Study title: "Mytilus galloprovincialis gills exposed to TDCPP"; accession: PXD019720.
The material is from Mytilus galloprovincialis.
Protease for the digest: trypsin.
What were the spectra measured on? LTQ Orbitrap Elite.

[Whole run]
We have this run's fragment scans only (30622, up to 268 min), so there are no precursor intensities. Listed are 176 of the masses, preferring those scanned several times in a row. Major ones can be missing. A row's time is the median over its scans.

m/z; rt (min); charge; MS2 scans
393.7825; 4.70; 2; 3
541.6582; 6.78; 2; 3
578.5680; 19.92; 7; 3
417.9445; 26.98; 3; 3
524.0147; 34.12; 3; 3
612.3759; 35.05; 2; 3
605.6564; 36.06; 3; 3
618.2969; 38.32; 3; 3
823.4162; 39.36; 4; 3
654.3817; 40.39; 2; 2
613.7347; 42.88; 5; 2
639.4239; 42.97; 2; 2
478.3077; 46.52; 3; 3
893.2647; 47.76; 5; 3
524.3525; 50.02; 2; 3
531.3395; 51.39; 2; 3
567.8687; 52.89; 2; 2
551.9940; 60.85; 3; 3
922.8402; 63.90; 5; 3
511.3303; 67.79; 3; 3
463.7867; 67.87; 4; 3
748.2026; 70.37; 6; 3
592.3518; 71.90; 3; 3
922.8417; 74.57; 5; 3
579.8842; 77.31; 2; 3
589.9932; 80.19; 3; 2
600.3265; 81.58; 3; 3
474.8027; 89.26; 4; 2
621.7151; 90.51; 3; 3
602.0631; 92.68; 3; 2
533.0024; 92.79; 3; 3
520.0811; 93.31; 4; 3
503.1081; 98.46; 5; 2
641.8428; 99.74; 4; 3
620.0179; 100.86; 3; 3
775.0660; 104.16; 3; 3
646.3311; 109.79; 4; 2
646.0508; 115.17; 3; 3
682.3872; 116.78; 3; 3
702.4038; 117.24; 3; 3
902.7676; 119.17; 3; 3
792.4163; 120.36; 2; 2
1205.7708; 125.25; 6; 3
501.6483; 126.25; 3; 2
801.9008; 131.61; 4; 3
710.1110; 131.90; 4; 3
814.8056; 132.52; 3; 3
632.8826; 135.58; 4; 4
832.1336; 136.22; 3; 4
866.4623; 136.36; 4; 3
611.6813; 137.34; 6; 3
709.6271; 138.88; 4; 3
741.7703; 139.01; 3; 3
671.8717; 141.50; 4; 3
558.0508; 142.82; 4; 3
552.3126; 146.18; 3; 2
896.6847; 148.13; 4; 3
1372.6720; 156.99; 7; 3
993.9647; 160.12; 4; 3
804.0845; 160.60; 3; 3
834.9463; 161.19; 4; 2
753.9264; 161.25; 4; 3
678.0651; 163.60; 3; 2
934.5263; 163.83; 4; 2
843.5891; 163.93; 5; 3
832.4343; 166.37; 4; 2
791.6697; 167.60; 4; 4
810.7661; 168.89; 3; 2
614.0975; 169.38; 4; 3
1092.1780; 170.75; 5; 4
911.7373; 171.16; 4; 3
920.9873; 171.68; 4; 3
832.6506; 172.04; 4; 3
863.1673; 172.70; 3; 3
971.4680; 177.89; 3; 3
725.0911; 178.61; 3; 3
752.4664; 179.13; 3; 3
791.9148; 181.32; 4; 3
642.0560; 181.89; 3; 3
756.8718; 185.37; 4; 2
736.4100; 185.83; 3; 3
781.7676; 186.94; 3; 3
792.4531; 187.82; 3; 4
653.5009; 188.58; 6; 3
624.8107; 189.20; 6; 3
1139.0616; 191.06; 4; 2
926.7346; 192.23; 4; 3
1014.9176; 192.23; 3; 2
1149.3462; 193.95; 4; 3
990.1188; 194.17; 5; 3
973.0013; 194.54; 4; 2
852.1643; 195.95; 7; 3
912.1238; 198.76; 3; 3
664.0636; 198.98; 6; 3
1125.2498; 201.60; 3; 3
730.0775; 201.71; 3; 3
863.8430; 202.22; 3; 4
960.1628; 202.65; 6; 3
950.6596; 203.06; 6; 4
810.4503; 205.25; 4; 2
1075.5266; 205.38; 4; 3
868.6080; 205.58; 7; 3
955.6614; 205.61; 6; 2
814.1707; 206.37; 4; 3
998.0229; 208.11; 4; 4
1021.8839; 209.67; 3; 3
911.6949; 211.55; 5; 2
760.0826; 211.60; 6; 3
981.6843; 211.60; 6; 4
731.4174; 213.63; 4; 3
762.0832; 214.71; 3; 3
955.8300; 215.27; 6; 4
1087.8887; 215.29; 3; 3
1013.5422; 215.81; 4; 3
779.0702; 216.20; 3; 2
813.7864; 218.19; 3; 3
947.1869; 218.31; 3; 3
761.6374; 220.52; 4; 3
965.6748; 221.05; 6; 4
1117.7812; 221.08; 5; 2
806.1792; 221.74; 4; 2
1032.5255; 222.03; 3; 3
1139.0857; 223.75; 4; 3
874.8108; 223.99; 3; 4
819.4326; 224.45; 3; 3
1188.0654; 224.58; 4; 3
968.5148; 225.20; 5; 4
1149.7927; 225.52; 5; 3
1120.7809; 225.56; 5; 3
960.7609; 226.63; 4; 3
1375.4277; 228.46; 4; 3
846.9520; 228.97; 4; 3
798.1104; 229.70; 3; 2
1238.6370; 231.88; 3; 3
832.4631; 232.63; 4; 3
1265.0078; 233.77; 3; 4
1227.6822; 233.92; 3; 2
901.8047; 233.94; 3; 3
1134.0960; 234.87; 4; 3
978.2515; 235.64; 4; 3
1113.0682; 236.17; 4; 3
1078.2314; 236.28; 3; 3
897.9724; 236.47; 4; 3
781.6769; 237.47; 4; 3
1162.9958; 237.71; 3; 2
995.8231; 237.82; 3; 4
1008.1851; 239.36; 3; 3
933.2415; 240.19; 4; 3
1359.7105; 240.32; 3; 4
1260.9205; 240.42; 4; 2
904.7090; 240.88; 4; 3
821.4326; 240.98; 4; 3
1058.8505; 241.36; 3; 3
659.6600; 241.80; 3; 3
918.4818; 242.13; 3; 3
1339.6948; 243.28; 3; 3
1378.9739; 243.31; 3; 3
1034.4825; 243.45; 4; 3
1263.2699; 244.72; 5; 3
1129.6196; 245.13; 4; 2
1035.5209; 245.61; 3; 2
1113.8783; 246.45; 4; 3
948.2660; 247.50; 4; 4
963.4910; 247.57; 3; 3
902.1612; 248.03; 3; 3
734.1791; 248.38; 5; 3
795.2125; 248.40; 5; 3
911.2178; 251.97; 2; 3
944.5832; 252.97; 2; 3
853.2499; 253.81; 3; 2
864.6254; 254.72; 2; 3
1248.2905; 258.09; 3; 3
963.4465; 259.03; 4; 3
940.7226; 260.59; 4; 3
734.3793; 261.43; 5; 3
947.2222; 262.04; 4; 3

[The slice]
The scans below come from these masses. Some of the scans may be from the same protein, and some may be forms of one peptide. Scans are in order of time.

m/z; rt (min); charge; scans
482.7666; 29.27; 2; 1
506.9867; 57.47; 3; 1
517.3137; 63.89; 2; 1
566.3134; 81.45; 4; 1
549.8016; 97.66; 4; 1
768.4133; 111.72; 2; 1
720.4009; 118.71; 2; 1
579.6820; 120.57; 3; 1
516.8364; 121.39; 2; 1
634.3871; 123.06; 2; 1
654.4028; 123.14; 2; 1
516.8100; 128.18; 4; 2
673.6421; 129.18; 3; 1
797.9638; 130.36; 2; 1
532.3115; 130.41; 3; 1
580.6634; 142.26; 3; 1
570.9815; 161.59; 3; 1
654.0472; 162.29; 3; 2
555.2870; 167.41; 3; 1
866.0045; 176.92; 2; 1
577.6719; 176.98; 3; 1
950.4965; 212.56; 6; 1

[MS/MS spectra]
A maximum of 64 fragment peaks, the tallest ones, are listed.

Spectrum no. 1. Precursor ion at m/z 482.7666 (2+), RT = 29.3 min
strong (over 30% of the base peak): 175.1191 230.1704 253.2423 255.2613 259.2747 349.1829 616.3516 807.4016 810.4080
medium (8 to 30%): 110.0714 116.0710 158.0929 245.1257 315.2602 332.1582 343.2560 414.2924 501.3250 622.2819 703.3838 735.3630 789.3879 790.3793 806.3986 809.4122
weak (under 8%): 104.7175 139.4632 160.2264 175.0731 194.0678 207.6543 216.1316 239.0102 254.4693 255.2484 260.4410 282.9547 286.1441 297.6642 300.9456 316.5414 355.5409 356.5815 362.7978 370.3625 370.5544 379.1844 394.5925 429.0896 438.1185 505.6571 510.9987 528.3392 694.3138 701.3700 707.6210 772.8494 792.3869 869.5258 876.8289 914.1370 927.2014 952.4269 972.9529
Matched peaks: [(175.12, "y1"), (349.18, "y3"), (622.28, "y6"), (343.26, "b1"), (414.29, "b2"), (501.33, "b3"), (616.35, "b4"), (703.38, "b5"), (158.09, "y1-NH3"), (245.13, "y2-NH3"), (332.16, "y3-NH3"), (315.26, "a1"), (230.17, "whole tag")]
Leading candidate: (tmt)-IASDSSR
Match confidence: 75%
Runners-up: none in contention

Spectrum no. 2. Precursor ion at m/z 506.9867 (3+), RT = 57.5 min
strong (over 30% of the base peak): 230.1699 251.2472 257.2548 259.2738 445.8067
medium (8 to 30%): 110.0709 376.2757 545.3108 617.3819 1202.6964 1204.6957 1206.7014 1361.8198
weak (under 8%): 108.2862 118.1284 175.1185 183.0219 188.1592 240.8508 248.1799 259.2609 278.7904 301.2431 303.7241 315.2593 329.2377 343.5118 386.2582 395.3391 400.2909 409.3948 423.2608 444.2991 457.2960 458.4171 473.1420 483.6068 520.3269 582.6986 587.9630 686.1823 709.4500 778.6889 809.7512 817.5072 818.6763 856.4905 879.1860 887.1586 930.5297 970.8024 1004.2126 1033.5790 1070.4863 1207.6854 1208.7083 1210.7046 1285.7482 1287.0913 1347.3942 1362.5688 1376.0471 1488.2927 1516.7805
Matched peaks: [(376.28, "y1"), (520.33, "y3"), (617.38, "y4"), (329.24, "b1"), (545.31, "b3"), (301.24, "a1"), (230.17, "whole tag")]
Leading candidate: (tmt)-VTDK(tmt)PSGK(tmt)
Match confidence: 75%
Runners-up: none in contention

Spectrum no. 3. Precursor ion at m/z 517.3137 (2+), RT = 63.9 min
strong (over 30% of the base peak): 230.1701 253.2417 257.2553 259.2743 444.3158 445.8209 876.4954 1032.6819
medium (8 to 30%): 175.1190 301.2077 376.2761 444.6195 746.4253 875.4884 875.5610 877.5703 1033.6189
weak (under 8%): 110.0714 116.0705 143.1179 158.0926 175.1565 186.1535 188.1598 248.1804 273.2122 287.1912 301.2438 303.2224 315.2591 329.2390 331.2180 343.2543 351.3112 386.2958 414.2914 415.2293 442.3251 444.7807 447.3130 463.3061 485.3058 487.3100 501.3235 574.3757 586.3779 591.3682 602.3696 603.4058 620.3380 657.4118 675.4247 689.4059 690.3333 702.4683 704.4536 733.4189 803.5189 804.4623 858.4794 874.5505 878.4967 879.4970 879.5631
Matched peaks: [(175.12, "y1"), (620.34, "y6"), (733.42, "y7"), (301.21, "b1"), (414.29, "b2"), (501.32, "b3"), (602.37, "b4"), (689.41, "b5"), (746.43, "b6"), (158.09, "y1-NH3"), (415.23, "y4-NH3"), (273.21, "a1"), (386.30, "a2"), (574.38, "a4"), (1033.62, "prec"), (230.17, "whole tag")]
Leading candidate: (tmt)-AISTSGIR
Match confidence: 90%
Runners-up: none in contention

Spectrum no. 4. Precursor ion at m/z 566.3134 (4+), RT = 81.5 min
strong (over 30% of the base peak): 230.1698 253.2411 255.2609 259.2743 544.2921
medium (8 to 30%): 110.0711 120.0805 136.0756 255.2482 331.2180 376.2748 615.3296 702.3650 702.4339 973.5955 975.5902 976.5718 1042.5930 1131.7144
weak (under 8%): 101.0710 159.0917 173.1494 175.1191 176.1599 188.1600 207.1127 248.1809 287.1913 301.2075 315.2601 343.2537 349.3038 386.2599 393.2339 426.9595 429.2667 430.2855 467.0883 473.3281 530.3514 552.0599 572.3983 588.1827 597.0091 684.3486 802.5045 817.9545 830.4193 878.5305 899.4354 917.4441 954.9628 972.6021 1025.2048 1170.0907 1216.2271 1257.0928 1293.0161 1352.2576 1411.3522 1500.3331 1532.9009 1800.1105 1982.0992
Matched peaks: [(376.27, "y1"), (301.21, "b1"), (429.27, "b2"), (544.29, "b3"), (615.33, "b4"), (702.37, "b5"), (830.42, "b6"), (917.44, "b7"), (684.35, "b5-H2O"), (899.44, "b7-H2O"), (101.07, "Q immonium"), (120.08, "F immonium"), (136.08, "Y immonium"), (230.17, "whole tag")]
Leading candidate: (tmt)-AQDASQSFYSSQK(tmt)K(tmt)
Match confidence: 99%
Runners-up: none in contention

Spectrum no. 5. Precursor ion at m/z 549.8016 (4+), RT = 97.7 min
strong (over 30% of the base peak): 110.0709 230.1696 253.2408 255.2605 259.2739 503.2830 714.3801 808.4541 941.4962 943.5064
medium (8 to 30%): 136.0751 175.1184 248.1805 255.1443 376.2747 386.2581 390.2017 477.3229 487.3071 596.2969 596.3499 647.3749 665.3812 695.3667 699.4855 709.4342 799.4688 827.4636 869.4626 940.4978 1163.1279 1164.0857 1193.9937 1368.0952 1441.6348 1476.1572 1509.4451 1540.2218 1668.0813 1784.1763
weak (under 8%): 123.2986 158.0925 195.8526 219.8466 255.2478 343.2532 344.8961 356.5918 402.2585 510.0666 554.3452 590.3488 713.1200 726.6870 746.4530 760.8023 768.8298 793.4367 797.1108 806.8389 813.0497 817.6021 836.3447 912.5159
Matched peaks: [(376.27, "y1"), (477.32, "y2"), (665.38, "y4"), (596.30, "b3"), (695.37, "b4"), (808.45, "b5"), (590.35, "y3-H2O"), (647.37, "y4-H2O"), (110.07, "H immonium"), (230.17, "whole tag")]
Leading candidate: (tmt)-DNHVLHVTDTGIGMTK(tmt)
Match confidence: 90%
Runners-up: none in contention

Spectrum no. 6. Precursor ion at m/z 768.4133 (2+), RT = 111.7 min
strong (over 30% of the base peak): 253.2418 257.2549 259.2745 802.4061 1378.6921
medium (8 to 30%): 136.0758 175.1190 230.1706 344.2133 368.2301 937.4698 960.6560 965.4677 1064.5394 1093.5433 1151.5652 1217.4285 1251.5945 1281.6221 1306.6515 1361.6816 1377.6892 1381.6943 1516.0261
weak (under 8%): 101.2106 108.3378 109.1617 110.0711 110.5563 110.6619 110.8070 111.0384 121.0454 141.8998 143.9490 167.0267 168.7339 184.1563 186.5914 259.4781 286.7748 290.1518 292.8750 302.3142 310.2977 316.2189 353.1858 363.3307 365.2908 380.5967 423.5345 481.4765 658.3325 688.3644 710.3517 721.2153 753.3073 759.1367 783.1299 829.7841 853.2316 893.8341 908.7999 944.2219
Matched peaks: [(175.12, "y1"), (1093.54, "y10"), (344.21, "b1"), (688.36, "b5"), (802.41, "b6"), (965.47, "b7"), (1064.54, "b8"), (1151.57, "b9"), (368.23, "y3-NH3"), (316.22, "a1"), (937.47, "a7"), (136.08, "Y immonium"), (230.17, "whole tag")]
Leading candidate: (tmt)-NVGGMNYVSPIR
Match confidence: 99%
Runners-up: none in contention

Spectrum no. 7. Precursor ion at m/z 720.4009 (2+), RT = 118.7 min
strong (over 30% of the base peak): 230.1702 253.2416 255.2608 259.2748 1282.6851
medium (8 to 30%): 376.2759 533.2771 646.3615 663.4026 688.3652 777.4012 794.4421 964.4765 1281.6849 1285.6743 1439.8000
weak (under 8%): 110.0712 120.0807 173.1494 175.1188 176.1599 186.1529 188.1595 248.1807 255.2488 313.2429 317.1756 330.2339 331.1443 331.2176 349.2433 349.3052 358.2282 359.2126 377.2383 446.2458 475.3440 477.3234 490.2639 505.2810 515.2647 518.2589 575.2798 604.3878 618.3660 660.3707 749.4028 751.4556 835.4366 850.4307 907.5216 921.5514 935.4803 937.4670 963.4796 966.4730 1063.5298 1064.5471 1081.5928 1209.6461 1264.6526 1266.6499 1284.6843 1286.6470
Matched peaks: [(376.28, "y1"), (477.32, "y2"), (663.40, "y3"), (794.44, "y4"), (907.52, "y5"), (1081.59, "y7"), (359.21, "b1"), (446.25, "b2"), (533.28, "b3"), (646.36, "b4"), (777.40, "b5"), (963.48, "b6"), (515.26, "b3-H2O"), (331.22, "a1"), (505.28, "a3"), (618.37, "a4"), (749.40, "a5"), (935.48, "a6"), (1439.80, "prec"), (230.17, "whole tag")]
Leading candidate: (tmt)-ESSIMWTK(tmt)
Match confidence: 99%
Runners-up: none in contention

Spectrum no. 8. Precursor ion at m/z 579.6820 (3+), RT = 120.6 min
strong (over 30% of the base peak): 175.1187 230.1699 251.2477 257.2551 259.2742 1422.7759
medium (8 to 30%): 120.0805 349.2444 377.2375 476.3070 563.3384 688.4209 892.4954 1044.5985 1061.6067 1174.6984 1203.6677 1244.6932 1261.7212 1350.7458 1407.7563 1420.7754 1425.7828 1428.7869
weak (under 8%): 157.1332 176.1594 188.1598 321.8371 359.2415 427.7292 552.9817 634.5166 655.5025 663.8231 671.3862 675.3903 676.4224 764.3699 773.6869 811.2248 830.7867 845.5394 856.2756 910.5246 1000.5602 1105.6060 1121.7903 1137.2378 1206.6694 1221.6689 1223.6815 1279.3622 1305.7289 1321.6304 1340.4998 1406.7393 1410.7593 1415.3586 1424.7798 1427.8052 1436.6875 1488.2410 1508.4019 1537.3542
Matched peaks: [(175.12, "y1"), (359.24, "y3"), (845.54, "y5"), (1061.61, "y7"), (1174.70, "y8"), (1261.72, "y9"), (377.24, "b1"), (476.31, "b2"), (563.34, "b3"), (676.42, "b4"), (892.50, "b6"), (1244.69, "y9-NH3"), (349.24, "a1"), (120.08, "F immonium"), (230.17, "whole tag")]
Leading candidate: (tmt)-FVSLTDK(tmt)EALR
Match confidence: 99%
Runners-up: none in contention

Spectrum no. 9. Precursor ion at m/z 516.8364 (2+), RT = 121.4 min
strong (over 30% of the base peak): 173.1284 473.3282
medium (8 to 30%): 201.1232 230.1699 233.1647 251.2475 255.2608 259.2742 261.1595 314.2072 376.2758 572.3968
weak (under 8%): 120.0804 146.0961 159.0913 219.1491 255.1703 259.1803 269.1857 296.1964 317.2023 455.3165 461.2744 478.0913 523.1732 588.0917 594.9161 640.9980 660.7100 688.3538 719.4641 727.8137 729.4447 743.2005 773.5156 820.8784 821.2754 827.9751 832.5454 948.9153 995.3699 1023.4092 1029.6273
Matched peaks: [(376.28, "y1"), (473.33, "y2"), (572.40, "y3"), (719.46, "y4"), (832.55, "y5"), (201.12, "b2"), (314.21, "b3"), (461.27, "b4"), (455.32, "y2-H2O"), (296.20, "b3-H2O"), (173.13, "a2"), (233.16, "LF-CO internal"), (261.16, "LF internal"), (120.08, "F immonium"), (230.17, "whole tag")]
Leading candidate: SILFVPK(tmt)
Match confidence: 98%
Runners-up: none in contention

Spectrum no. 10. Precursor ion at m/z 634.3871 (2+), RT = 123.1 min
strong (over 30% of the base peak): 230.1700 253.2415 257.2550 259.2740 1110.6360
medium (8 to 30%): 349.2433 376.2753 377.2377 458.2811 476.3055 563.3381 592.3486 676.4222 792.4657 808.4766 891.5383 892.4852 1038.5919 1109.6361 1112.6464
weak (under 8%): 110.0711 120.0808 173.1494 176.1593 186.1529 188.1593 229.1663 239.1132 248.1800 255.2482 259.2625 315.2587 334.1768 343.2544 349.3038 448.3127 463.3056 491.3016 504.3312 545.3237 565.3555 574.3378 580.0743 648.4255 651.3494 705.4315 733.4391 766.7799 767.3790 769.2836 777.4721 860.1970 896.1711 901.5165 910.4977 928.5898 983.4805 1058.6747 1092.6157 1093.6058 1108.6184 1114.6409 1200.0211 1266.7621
Against scan 8, the neutral mass is about 469.26 Da lighter. The peaks in common include that scan's b1, b2, b3 and b4. Moved by the same mass: that scan's y5 to 376.28 (y1 here), y7 to 592.35 (y3 here), y8 to 705.43 (y4 here), y9 to 792.47 (y5 here).
Matched peaks: [(376.28, "y1"), (491.30, "y2"), (592.35, "y3"), (705.43, "y4"), (792.47, "y5"), (891.54, "y6"), (377.24, "b1"), (476.31, "b2"), (563.34, "b3"), (676.42, "b4"), (777.47, "b5"), (574.34, "y3-H2O"), (545.32, "b3-H2O"), (349.24, "a1"), (448.31, "a2"), (648.43, "a4"), (120.08, "F immonium"), (230.17, "whole tag")]
Leading candidate: (tmt)-FVSLTDK(tmt)
Match confidence: 99%
Runners-up: none in contention

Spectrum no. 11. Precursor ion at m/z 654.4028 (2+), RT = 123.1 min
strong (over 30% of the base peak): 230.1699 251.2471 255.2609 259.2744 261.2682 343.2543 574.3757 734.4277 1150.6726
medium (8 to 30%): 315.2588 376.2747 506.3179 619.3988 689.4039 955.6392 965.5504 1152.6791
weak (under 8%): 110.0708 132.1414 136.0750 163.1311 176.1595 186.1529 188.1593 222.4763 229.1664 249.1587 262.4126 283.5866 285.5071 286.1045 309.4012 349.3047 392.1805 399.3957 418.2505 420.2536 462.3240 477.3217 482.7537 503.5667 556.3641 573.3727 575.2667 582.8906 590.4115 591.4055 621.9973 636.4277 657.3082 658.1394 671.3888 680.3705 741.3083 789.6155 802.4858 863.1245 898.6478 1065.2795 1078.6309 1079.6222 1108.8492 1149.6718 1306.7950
Matched peaks: [(376.27, "y1"), (477.32, "y2"), (574.38, "y3"), (689.40, "y4"), (802.49, "y5"), (965.55, "y6"), (343.25, "b1"), (506.32, "b2"), (619.40, "b3"), (734.43, "b4"), (556.36, "y3-H2O"), (671.39, "y4-H2O"), (315.26, "a1"), (591.41, "a3"), (392.18, "YLD internal"), (136.08, "Y immonium"), (230.17, "whole tag")]
Leading candidate: (tmt)-LYLDPTK(tmt)
Match confidence: 99%
Runners-up: none in contention

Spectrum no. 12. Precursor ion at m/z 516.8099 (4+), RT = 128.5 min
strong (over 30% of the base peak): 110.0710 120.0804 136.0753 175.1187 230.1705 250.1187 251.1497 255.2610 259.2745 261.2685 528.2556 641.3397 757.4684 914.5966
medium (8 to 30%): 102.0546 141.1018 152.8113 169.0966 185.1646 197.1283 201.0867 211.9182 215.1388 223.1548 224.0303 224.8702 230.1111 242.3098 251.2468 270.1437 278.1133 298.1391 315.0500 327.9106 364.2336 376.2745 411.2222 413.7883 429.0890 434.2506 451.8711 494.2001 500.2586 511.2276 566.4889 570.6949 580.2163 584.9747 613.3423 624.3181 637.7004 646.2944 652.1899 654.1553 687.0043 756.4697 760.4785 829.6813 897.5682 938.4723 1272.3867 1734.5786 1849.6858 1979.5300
Matched peaks: nothing assigned
Leading candidate: no confident match

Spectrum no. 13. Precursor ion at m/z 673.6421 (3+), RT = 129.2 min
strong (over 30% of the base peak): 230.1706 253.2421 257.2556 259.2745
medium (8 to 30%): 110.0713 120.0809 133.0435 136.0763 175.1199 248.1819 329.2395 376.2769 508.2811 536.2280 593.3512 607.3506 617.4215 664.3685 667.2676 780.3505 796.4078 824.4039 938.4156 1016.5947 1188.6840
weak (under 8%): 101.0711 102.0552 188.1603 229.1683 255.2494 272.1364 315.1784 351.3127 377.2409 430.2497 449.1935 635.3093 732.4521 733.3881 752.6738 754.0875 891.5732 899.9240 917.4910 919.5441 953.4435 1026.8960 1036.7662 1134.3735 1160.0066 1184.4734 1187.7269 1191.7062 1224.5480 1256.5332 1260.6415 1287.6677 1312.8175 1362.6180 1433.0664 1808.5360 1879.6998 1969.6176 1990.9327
Matched peaks: [(175.12, "y1"), (449.19, "y3"), (536.23, "y4"), (667.27, "y5"), (780.35, "y6"), (938.42, "y8"), (377.24, "b1"), (508.28, "b2"), (607.35, "b3"), (664.37, "b4"), (824.40, "b5"), (953.44, "b6"), (272.14, "y2-NH3"), (796.41, "a5"), (101.07, "Q immonium"), (102.06, "E immonium"), (120.08, "F immonium"), (133.04, "C(cam) immonium"), (230.17, "whole tag")]
Leading candidate: (tmt)-FMVGC(cam)EQGTIMSC(cam)NR
Match confidence: 99%
Runners-up: none in contention

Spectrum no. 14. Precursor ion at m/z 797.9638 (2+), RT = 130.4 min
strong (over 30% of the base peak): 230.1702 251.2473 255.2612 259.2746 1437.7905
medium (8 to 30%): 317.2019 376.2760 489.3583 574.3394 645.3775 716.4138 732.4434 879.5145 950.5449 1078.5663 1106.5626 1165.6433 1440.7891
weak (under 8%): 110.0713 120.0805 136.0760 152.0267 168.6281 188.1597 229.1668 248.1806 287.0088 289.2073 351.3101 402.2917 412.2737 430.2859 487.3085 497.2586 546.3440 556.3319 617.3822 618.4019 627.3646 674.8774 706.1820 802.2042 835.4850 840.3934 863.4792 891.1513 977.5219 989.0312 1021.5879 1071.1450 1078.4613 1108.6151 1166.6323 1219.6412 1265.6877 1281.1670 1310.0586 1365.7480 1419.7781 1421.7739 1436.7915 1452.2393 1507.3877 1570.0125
Matched peaks: [(376.28, "y1"), (489.36, "y2"), (618.40, "y3"), (732.44, "y4"), (879.51, "y5"), (950.54, "y6"), (1021.59, "y7"), (1108.62, "y8"), (1165.64, "y9"), (317.20, "b1"), (430.29, "b2"), (487.31, "b3"), (574.34, "b4"), (645.38, "b5"), (716.41, "b6"), (863.48, "b7"), (977.52, "b8"), (1106.56, "b9"), (1219.64, "b10"), (412.27, "b2-H2O"), (556.33, "b4-H2O"), (627.36, "b5-H2O"), (289.21, "a1"), (402.29, "a2"), (546.34, "a4"), (617.38, "a5"), (835.49, "a7"), (1078.57, "a9"), (120.08, "F immonium"), (230.17, "whole tag")]
Leading candidate: (tmt)-SIGSAAFNELK(tmt)
Match confidence: 99%
Runners-up: none in contention

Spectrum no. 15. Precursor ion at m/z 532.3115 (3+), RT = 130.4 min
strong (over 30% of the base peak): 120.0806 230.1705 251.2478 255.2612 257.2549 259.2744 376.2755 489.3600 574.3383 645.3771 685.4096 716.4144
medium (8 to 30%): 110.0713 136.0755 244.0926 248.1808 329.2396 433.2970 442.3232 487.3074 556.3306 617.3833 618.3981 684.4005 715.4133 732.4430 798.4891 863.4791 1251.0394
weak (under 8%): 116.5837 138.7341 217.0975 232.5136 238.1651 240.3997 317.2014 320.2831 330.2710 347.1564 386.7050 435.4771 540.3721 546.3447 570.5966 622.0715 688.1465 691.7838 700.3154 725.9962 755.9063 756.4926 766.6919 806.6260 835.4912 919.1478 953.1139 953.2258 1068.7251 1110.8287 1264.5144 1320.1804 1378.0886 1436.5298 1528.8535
Same neutral mass as scan 14, at another charge and at about the same time. Recurring here: that scan's b4, b5, b6, b7, y1, y2, y3 and y4.
Matched peaks: [(376.28, "y1"), (489.36, "y2"), (618.40, "y3"), (732.44, "y4"), (317.20, "b1"), (487.31, "b3"), (574.34, "b4"), (645.38, "b5"), (716.41, "b6"), (863.48, "b7"), (715.41, "y4-NH3"), (556.33, "b4-H2O"), (546.34, "a4"), (617.38, "a5"), (835.49, "a7"), (244.09, "NE internal"), (120.08, "F immonium"), (230.17, "whole tag")]
Leading candidate: (tmt)-SIGSAAFNELK(tmt)
Match confidence: 99%
Runners-up: none in contention

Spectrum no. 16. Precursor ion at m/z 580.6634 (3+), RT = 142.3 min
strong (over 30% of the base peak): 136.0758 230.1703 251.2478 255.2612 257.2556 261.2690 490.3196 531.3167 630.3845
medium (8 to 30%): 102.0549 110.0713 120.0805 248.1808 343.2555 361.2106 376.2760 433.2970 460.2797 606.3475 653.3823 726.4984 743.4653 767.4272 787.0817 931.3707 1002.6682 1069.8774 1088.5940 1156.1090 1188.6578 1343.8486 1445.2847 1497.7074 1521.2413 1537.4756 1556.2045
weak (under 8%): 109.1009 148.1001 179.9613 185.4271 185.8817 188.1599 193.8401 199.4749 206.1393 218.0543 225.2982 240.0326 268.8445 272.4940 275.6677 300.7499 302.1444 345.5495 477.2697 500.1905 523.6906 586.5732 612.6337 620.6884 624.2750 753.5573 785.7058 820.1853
Matched peaks: [(376.28, "y1"), (433.30, "y2"), (490.32, "y3"), (653.38, "y4"), (767.43, "y5"), (361.21, "b1"), (460.28, "b2"), (531.32, "b3"), (630.38, "b4"), (743.47, "b5"), (102.05, "E immonium"), (136.08, "Y immonium"), (230.17, "whole tag")]
Leading candidate: (tmt)-MVAVLTENYGGK(tmt)
Match confidence: 99%
Runners-up: none in contention

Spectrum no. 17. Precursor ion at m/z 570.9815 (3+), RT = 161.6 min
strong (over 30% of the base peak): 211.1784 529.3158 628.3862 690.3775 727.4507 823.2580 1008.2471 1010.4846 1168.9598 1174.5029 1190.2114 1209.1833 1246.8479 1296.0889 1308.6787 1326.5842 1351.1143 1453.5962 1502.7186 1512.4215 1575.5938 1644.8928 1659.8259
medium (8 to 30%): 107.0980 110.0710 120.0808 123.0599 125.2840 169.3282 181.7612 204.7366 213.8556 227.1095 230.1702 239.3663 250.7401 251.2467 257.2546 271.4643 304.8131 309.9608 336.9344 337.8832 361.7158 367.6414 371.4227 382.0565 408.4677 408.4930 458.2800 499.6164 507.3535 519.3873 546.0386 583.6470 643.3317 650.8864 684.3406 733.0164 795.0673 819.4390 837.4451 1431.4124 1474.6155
Matched peaks: [(690.38, "y6"), (837.45, "y7"), (458.28, "b2"), (529.32, "b3"), (628.39, "b4"), (727.45, "b5"), (819.44, "y7-H2O"), (120.08, "F immonium"), (230.17, "whole tag")]
Leading candidate: (tmt)-DLAVVM(ox)FETATLR
Match confidence: 99%
Runners-up: none in contention

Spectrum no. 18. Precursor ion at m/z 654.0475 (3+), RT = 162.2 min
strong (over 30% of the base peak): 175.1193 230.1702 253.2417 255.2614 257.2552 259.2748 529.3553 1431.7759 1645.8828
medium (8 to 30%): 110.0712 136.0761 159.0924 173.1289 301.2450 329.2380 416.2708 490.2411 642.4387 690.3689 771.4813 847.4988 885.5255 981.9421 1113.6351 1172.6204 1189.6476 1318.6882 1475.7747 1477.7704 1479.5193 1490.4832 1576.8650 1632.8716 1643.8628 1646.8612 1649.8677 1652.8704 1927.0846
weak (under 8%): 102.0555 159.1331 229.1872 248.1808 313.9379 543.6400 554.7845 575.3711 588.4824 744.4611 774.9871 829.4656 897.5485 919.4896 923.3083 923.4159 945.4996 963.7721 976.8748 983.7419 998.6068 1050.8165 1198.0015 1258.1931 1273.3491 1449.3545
Matched peaks: [(175.12, "y1"), (490.24, "y3"), (847.50, "y4"), (1189.65, "y7"), (1318.69, "y8"), (1431.78, "y9"), (329.24, "b1"), (416.27, "b2"), (529.36, "b3"), (642.44, "b4"), (771.48, "b5"), (885.53, "b6"), (998.61, "b7"), (1113.64, "b8"), (945.50, "y5-NH3"), (1172.62, "y7-NH3"), (301.25, "a1"), (102.06, "E immonium"), (159.09, "W immonium"), (230.17, "whole tag")]
Leading candidate: (tmt)-VSILENLDK(tmt)WER
Match confidence: 99%
Runners-up: none in contention

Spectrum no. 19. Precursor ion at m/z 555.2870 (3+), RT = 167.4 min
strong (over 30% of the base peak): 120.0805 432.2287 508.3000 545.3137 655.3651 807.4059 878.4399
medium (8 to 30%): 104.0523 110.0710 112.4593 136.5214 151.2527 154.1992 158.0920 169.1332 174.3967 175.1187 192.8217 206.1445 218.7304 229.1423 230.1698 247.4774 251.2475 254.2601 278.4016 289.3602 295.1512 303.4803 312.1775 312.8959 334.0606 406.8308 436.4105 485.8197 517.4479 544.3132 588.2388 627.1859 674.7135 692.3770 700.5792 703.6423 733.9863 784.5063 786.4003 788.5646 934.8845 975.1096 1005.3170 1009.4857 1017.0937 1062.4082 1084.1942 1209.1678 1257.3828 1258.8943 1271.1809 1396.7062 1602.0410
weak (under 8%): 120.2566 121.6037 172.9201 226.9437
Matched peaks: [(175.12, "y1"), (312.18, "y2"), (508.30, "y4"), (655.37, "y5"), (786.40, "y6"), (432.23, "b2"), (545.31, "b3"), (692.38, "b4"), (807.41, "b5"), (878.44, "b6"), (1009.49, "b7"), (158.09, "y1-NH3"), (295.15, "y2-NH3"), (104.05, "M immonium"), (110.07, "H immonium"), (120.08, "F immonium"), (230.17, "whole tag")]
Leading candidate: (tmt)-SDIFDAMFPVHR
Match confidence: 99%
Runners-up: none in contention

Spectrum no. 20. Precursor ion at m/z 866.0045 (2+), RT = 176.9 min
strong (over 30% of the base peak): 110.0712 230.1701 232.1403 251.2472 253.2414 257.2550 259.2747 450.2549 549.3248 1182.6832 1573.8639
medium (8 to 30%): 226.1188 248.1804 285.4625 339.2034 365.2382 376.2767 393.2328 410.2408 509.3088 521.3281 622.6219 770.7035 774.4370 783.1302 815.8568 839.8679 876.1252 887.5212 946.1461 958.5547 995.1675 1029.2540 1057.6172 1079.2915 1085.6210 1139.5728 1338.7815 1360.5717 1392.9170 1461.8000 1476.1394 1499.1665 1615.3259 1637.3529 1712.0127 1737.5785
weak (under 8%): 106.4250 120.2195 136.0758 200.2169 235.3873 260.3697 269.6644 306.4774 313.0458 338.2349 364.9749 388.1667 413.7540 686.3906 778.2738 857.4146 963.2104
Matched peaks: [(232.14, "y2"), (1085.62, "y10"), (1182.68, "y11"), (1338.78, "y13"), (393.23, "b1"), (450.25, "b2"), (549.32, "b3"), (774.44, "b5"), (887.52, "b6"), (958.55, "b7"), (1057.62, "b8"), (365.24, "a1"), (521.33, "a3"), (339.20, "PQI internal"), (410.24, "PQIA internal"), (509.31, "PQIAV internal"), (136.08, "Y immonium"), (230.17, "whole tag")]
Leading candidate: (tmt)-YGVPQIAVIITDGR
Match confidence: 99%
Runners-up: none in contention

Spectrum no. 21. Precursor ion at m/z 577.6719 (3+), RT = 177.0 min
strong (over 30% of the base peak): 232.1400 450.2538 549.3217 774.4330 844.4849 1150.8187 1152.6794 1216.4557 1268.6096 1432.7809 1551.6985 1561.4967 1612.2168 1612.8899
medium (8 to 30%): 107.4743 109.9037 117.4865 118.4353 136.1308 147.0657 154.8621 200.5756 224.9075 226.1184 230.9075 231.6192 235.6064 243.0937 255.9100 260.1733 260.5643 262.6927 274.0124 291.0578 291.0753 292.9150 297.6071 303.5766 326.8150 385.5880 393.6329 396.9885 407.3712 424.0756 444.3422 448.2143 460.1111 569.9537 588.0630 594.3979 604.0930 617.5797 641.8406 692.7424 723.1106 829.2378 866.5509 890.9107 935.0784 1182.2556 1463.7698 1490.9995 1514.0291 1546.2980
Same neutral mass as scan 20, at another charge and at about the same time. Recurring here: scan 20's b2, b3, b5 and y2.
Matched peaks: [(232.14, "y2"), (448.21, "y4"), (844.48, "y8"), (450.25, "b2"), (549.32, "b3"), (774.43, "b5")]
Leading candidate: (tmt)-YGVPQIAVIITDGR
Match confidence: 90%
Runners-up: none in contention

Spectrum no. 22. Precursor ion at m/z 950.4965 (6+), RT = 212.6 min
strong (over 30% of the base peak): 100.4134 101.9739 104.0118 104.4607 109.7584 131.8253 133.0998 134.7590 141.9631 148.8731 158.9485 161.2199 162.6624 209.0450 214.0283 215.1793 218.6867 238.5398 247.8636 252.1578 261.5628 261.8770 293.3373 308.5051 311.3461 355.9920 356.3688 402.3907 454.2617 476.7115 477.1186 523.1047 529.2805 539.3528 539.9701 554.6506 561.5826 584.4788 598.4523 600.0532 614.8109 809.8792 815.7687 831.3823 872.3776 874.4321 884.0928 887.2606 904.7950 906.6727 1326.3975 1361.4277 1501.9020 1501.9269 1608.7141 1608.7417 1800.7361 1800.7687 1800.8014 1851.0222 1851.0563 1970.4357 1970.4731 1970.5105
Matched peaks: nothing assigned
Leading candidate: no peptide assigned

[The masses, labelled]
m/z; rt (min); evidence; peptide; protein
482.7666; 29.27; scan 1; (tmt)-IASDSSR (uncertain); VWFA domain-containing protein (A0A8B6ELM7), if the peptide is right
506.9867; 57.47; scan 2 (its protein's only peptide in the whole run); (tmt)-VTDK(tmt)PSGK(tmt) (uncertain); Uncharacterized protein (A0A8B6GA49), if the peptide is right (rests on one peptide)
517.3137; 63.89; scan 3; (tmt)-AISTSGIR; W2 domain-containing protein (A0A8B6D9H8)
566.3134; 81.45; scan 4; (tmt)-AQDASQSFYSSQK(tmt)K(tmt); Heat shock protein 90kDa beta (A0A8B6BR27)
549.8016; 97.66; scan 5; (tmt)-DNHVLHVTDTGIGMTK(tmt); Heat shock protein 90kDa beta (A0A8B6BR27)
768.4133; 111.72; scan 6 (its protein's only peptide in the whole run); (tmt)-NVGGMNYVSPIR; Dipeptidyl peptidase 1 (A0A8B6HD04) (rests on one peptide)
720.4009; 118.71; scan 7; (tmt)-ESSIMWTK(tmt); Dynein intermediate chain 2, axonemal (A0A8B6HJV7)
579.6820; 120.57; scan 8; (tmt)-FVSLTDK(tmt)EALR; Heat shock protein 90kDa beta (A0A8B6BR27)
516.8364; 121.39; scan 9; SILFVPK(tmt); Heat shock protein 90kDa beta (A0A8B6BR27)
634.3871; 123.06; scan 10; (tmt)-FVSLTDK(tmt); Heat shock protein 90kDa beta (A0A8B6BR27)
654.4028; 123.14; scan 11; (tmt)-LYLDPTK(tmt); Dynein intermediate chain 2, axonemal (A0A8B6HJV7)
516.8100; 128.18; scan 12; no label; -
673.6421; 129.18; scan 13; (tmt)-FMVGC(cam)EQGTIMSC(cam)NR; Dynein intermediate chain 2, axonemal (A0A8B6HJV7)
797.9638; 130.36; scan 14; (tmt)-SIGSAAFNELK(tmt); VWFA domain-containing protein (A0A8B6ELM7)
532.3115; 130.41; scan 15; (tmt)-SIGSAAFNELK(tmt); VWFA domain-containing protein (A0A8B6ELM7)
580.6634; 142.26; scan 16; (tmt)-MVAVLTENYGGK(tmt); threonine--tRNA ligase (A0A8B6C556)
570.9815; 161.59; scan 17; (tmt)-DLAVVM(ox)FETATLR; Heat shock protein 90kDa beta (A0A8B6BR27)
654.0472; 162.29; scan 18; (tmt)-VSILENLDK(tmt)WER; cAMP-dependent protein kinase regulator (A0A8B6DWN7)
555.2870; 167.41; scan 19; (tmt)-SDIFDAMFPVHR; cAMP-dependent protein kinase regulator (A0A8B6DWN7)
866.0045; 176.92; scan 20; (tmt)-YGVPQIAVIITDGR; VWFA domain-containing protein (A0A8B6ELM7)
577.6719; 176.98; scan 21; (tmt)-YGVPQIAVIITDGR; VWFA domain-containing protein (A0A8B6ELM7)
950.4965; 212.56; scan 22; no label; -

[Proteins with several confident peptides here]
- Scans 4, 5, 8, 9, 10 and 17: 6 peptides of Heat shock protein 90kDa beta (MGAL_10B072105, A0A8B6BR27). These scans cover residues 121-131, 145-160, 395-401, 678-691 and 720-732 of its 1209 residues.
- Scans 7, 11 and 13: 3 peptides of Dynein intermediate chain 2, axonemal (MGAL_10B003073, A0A8B6HJV7). These scans cover residues 303-309, 332-346 and 396-403 of its 614 residues.
- Scans 14, 15, 20 and 21: 2 peptides of VWFA domain-containing protein (MGAL_10B003084, A0A8B6ELM7). These scans cover residues 333-346 and 441-451 of its 599 residues. Scan 1 may belong here too.
- Scans 18 and 19: 2 peptides of cAMP-dependent protein kinase regulator (MGAL_10B005773, A0A8B6DWN7). These scans cover residues 219-230 and 325-336 of its 453 residues.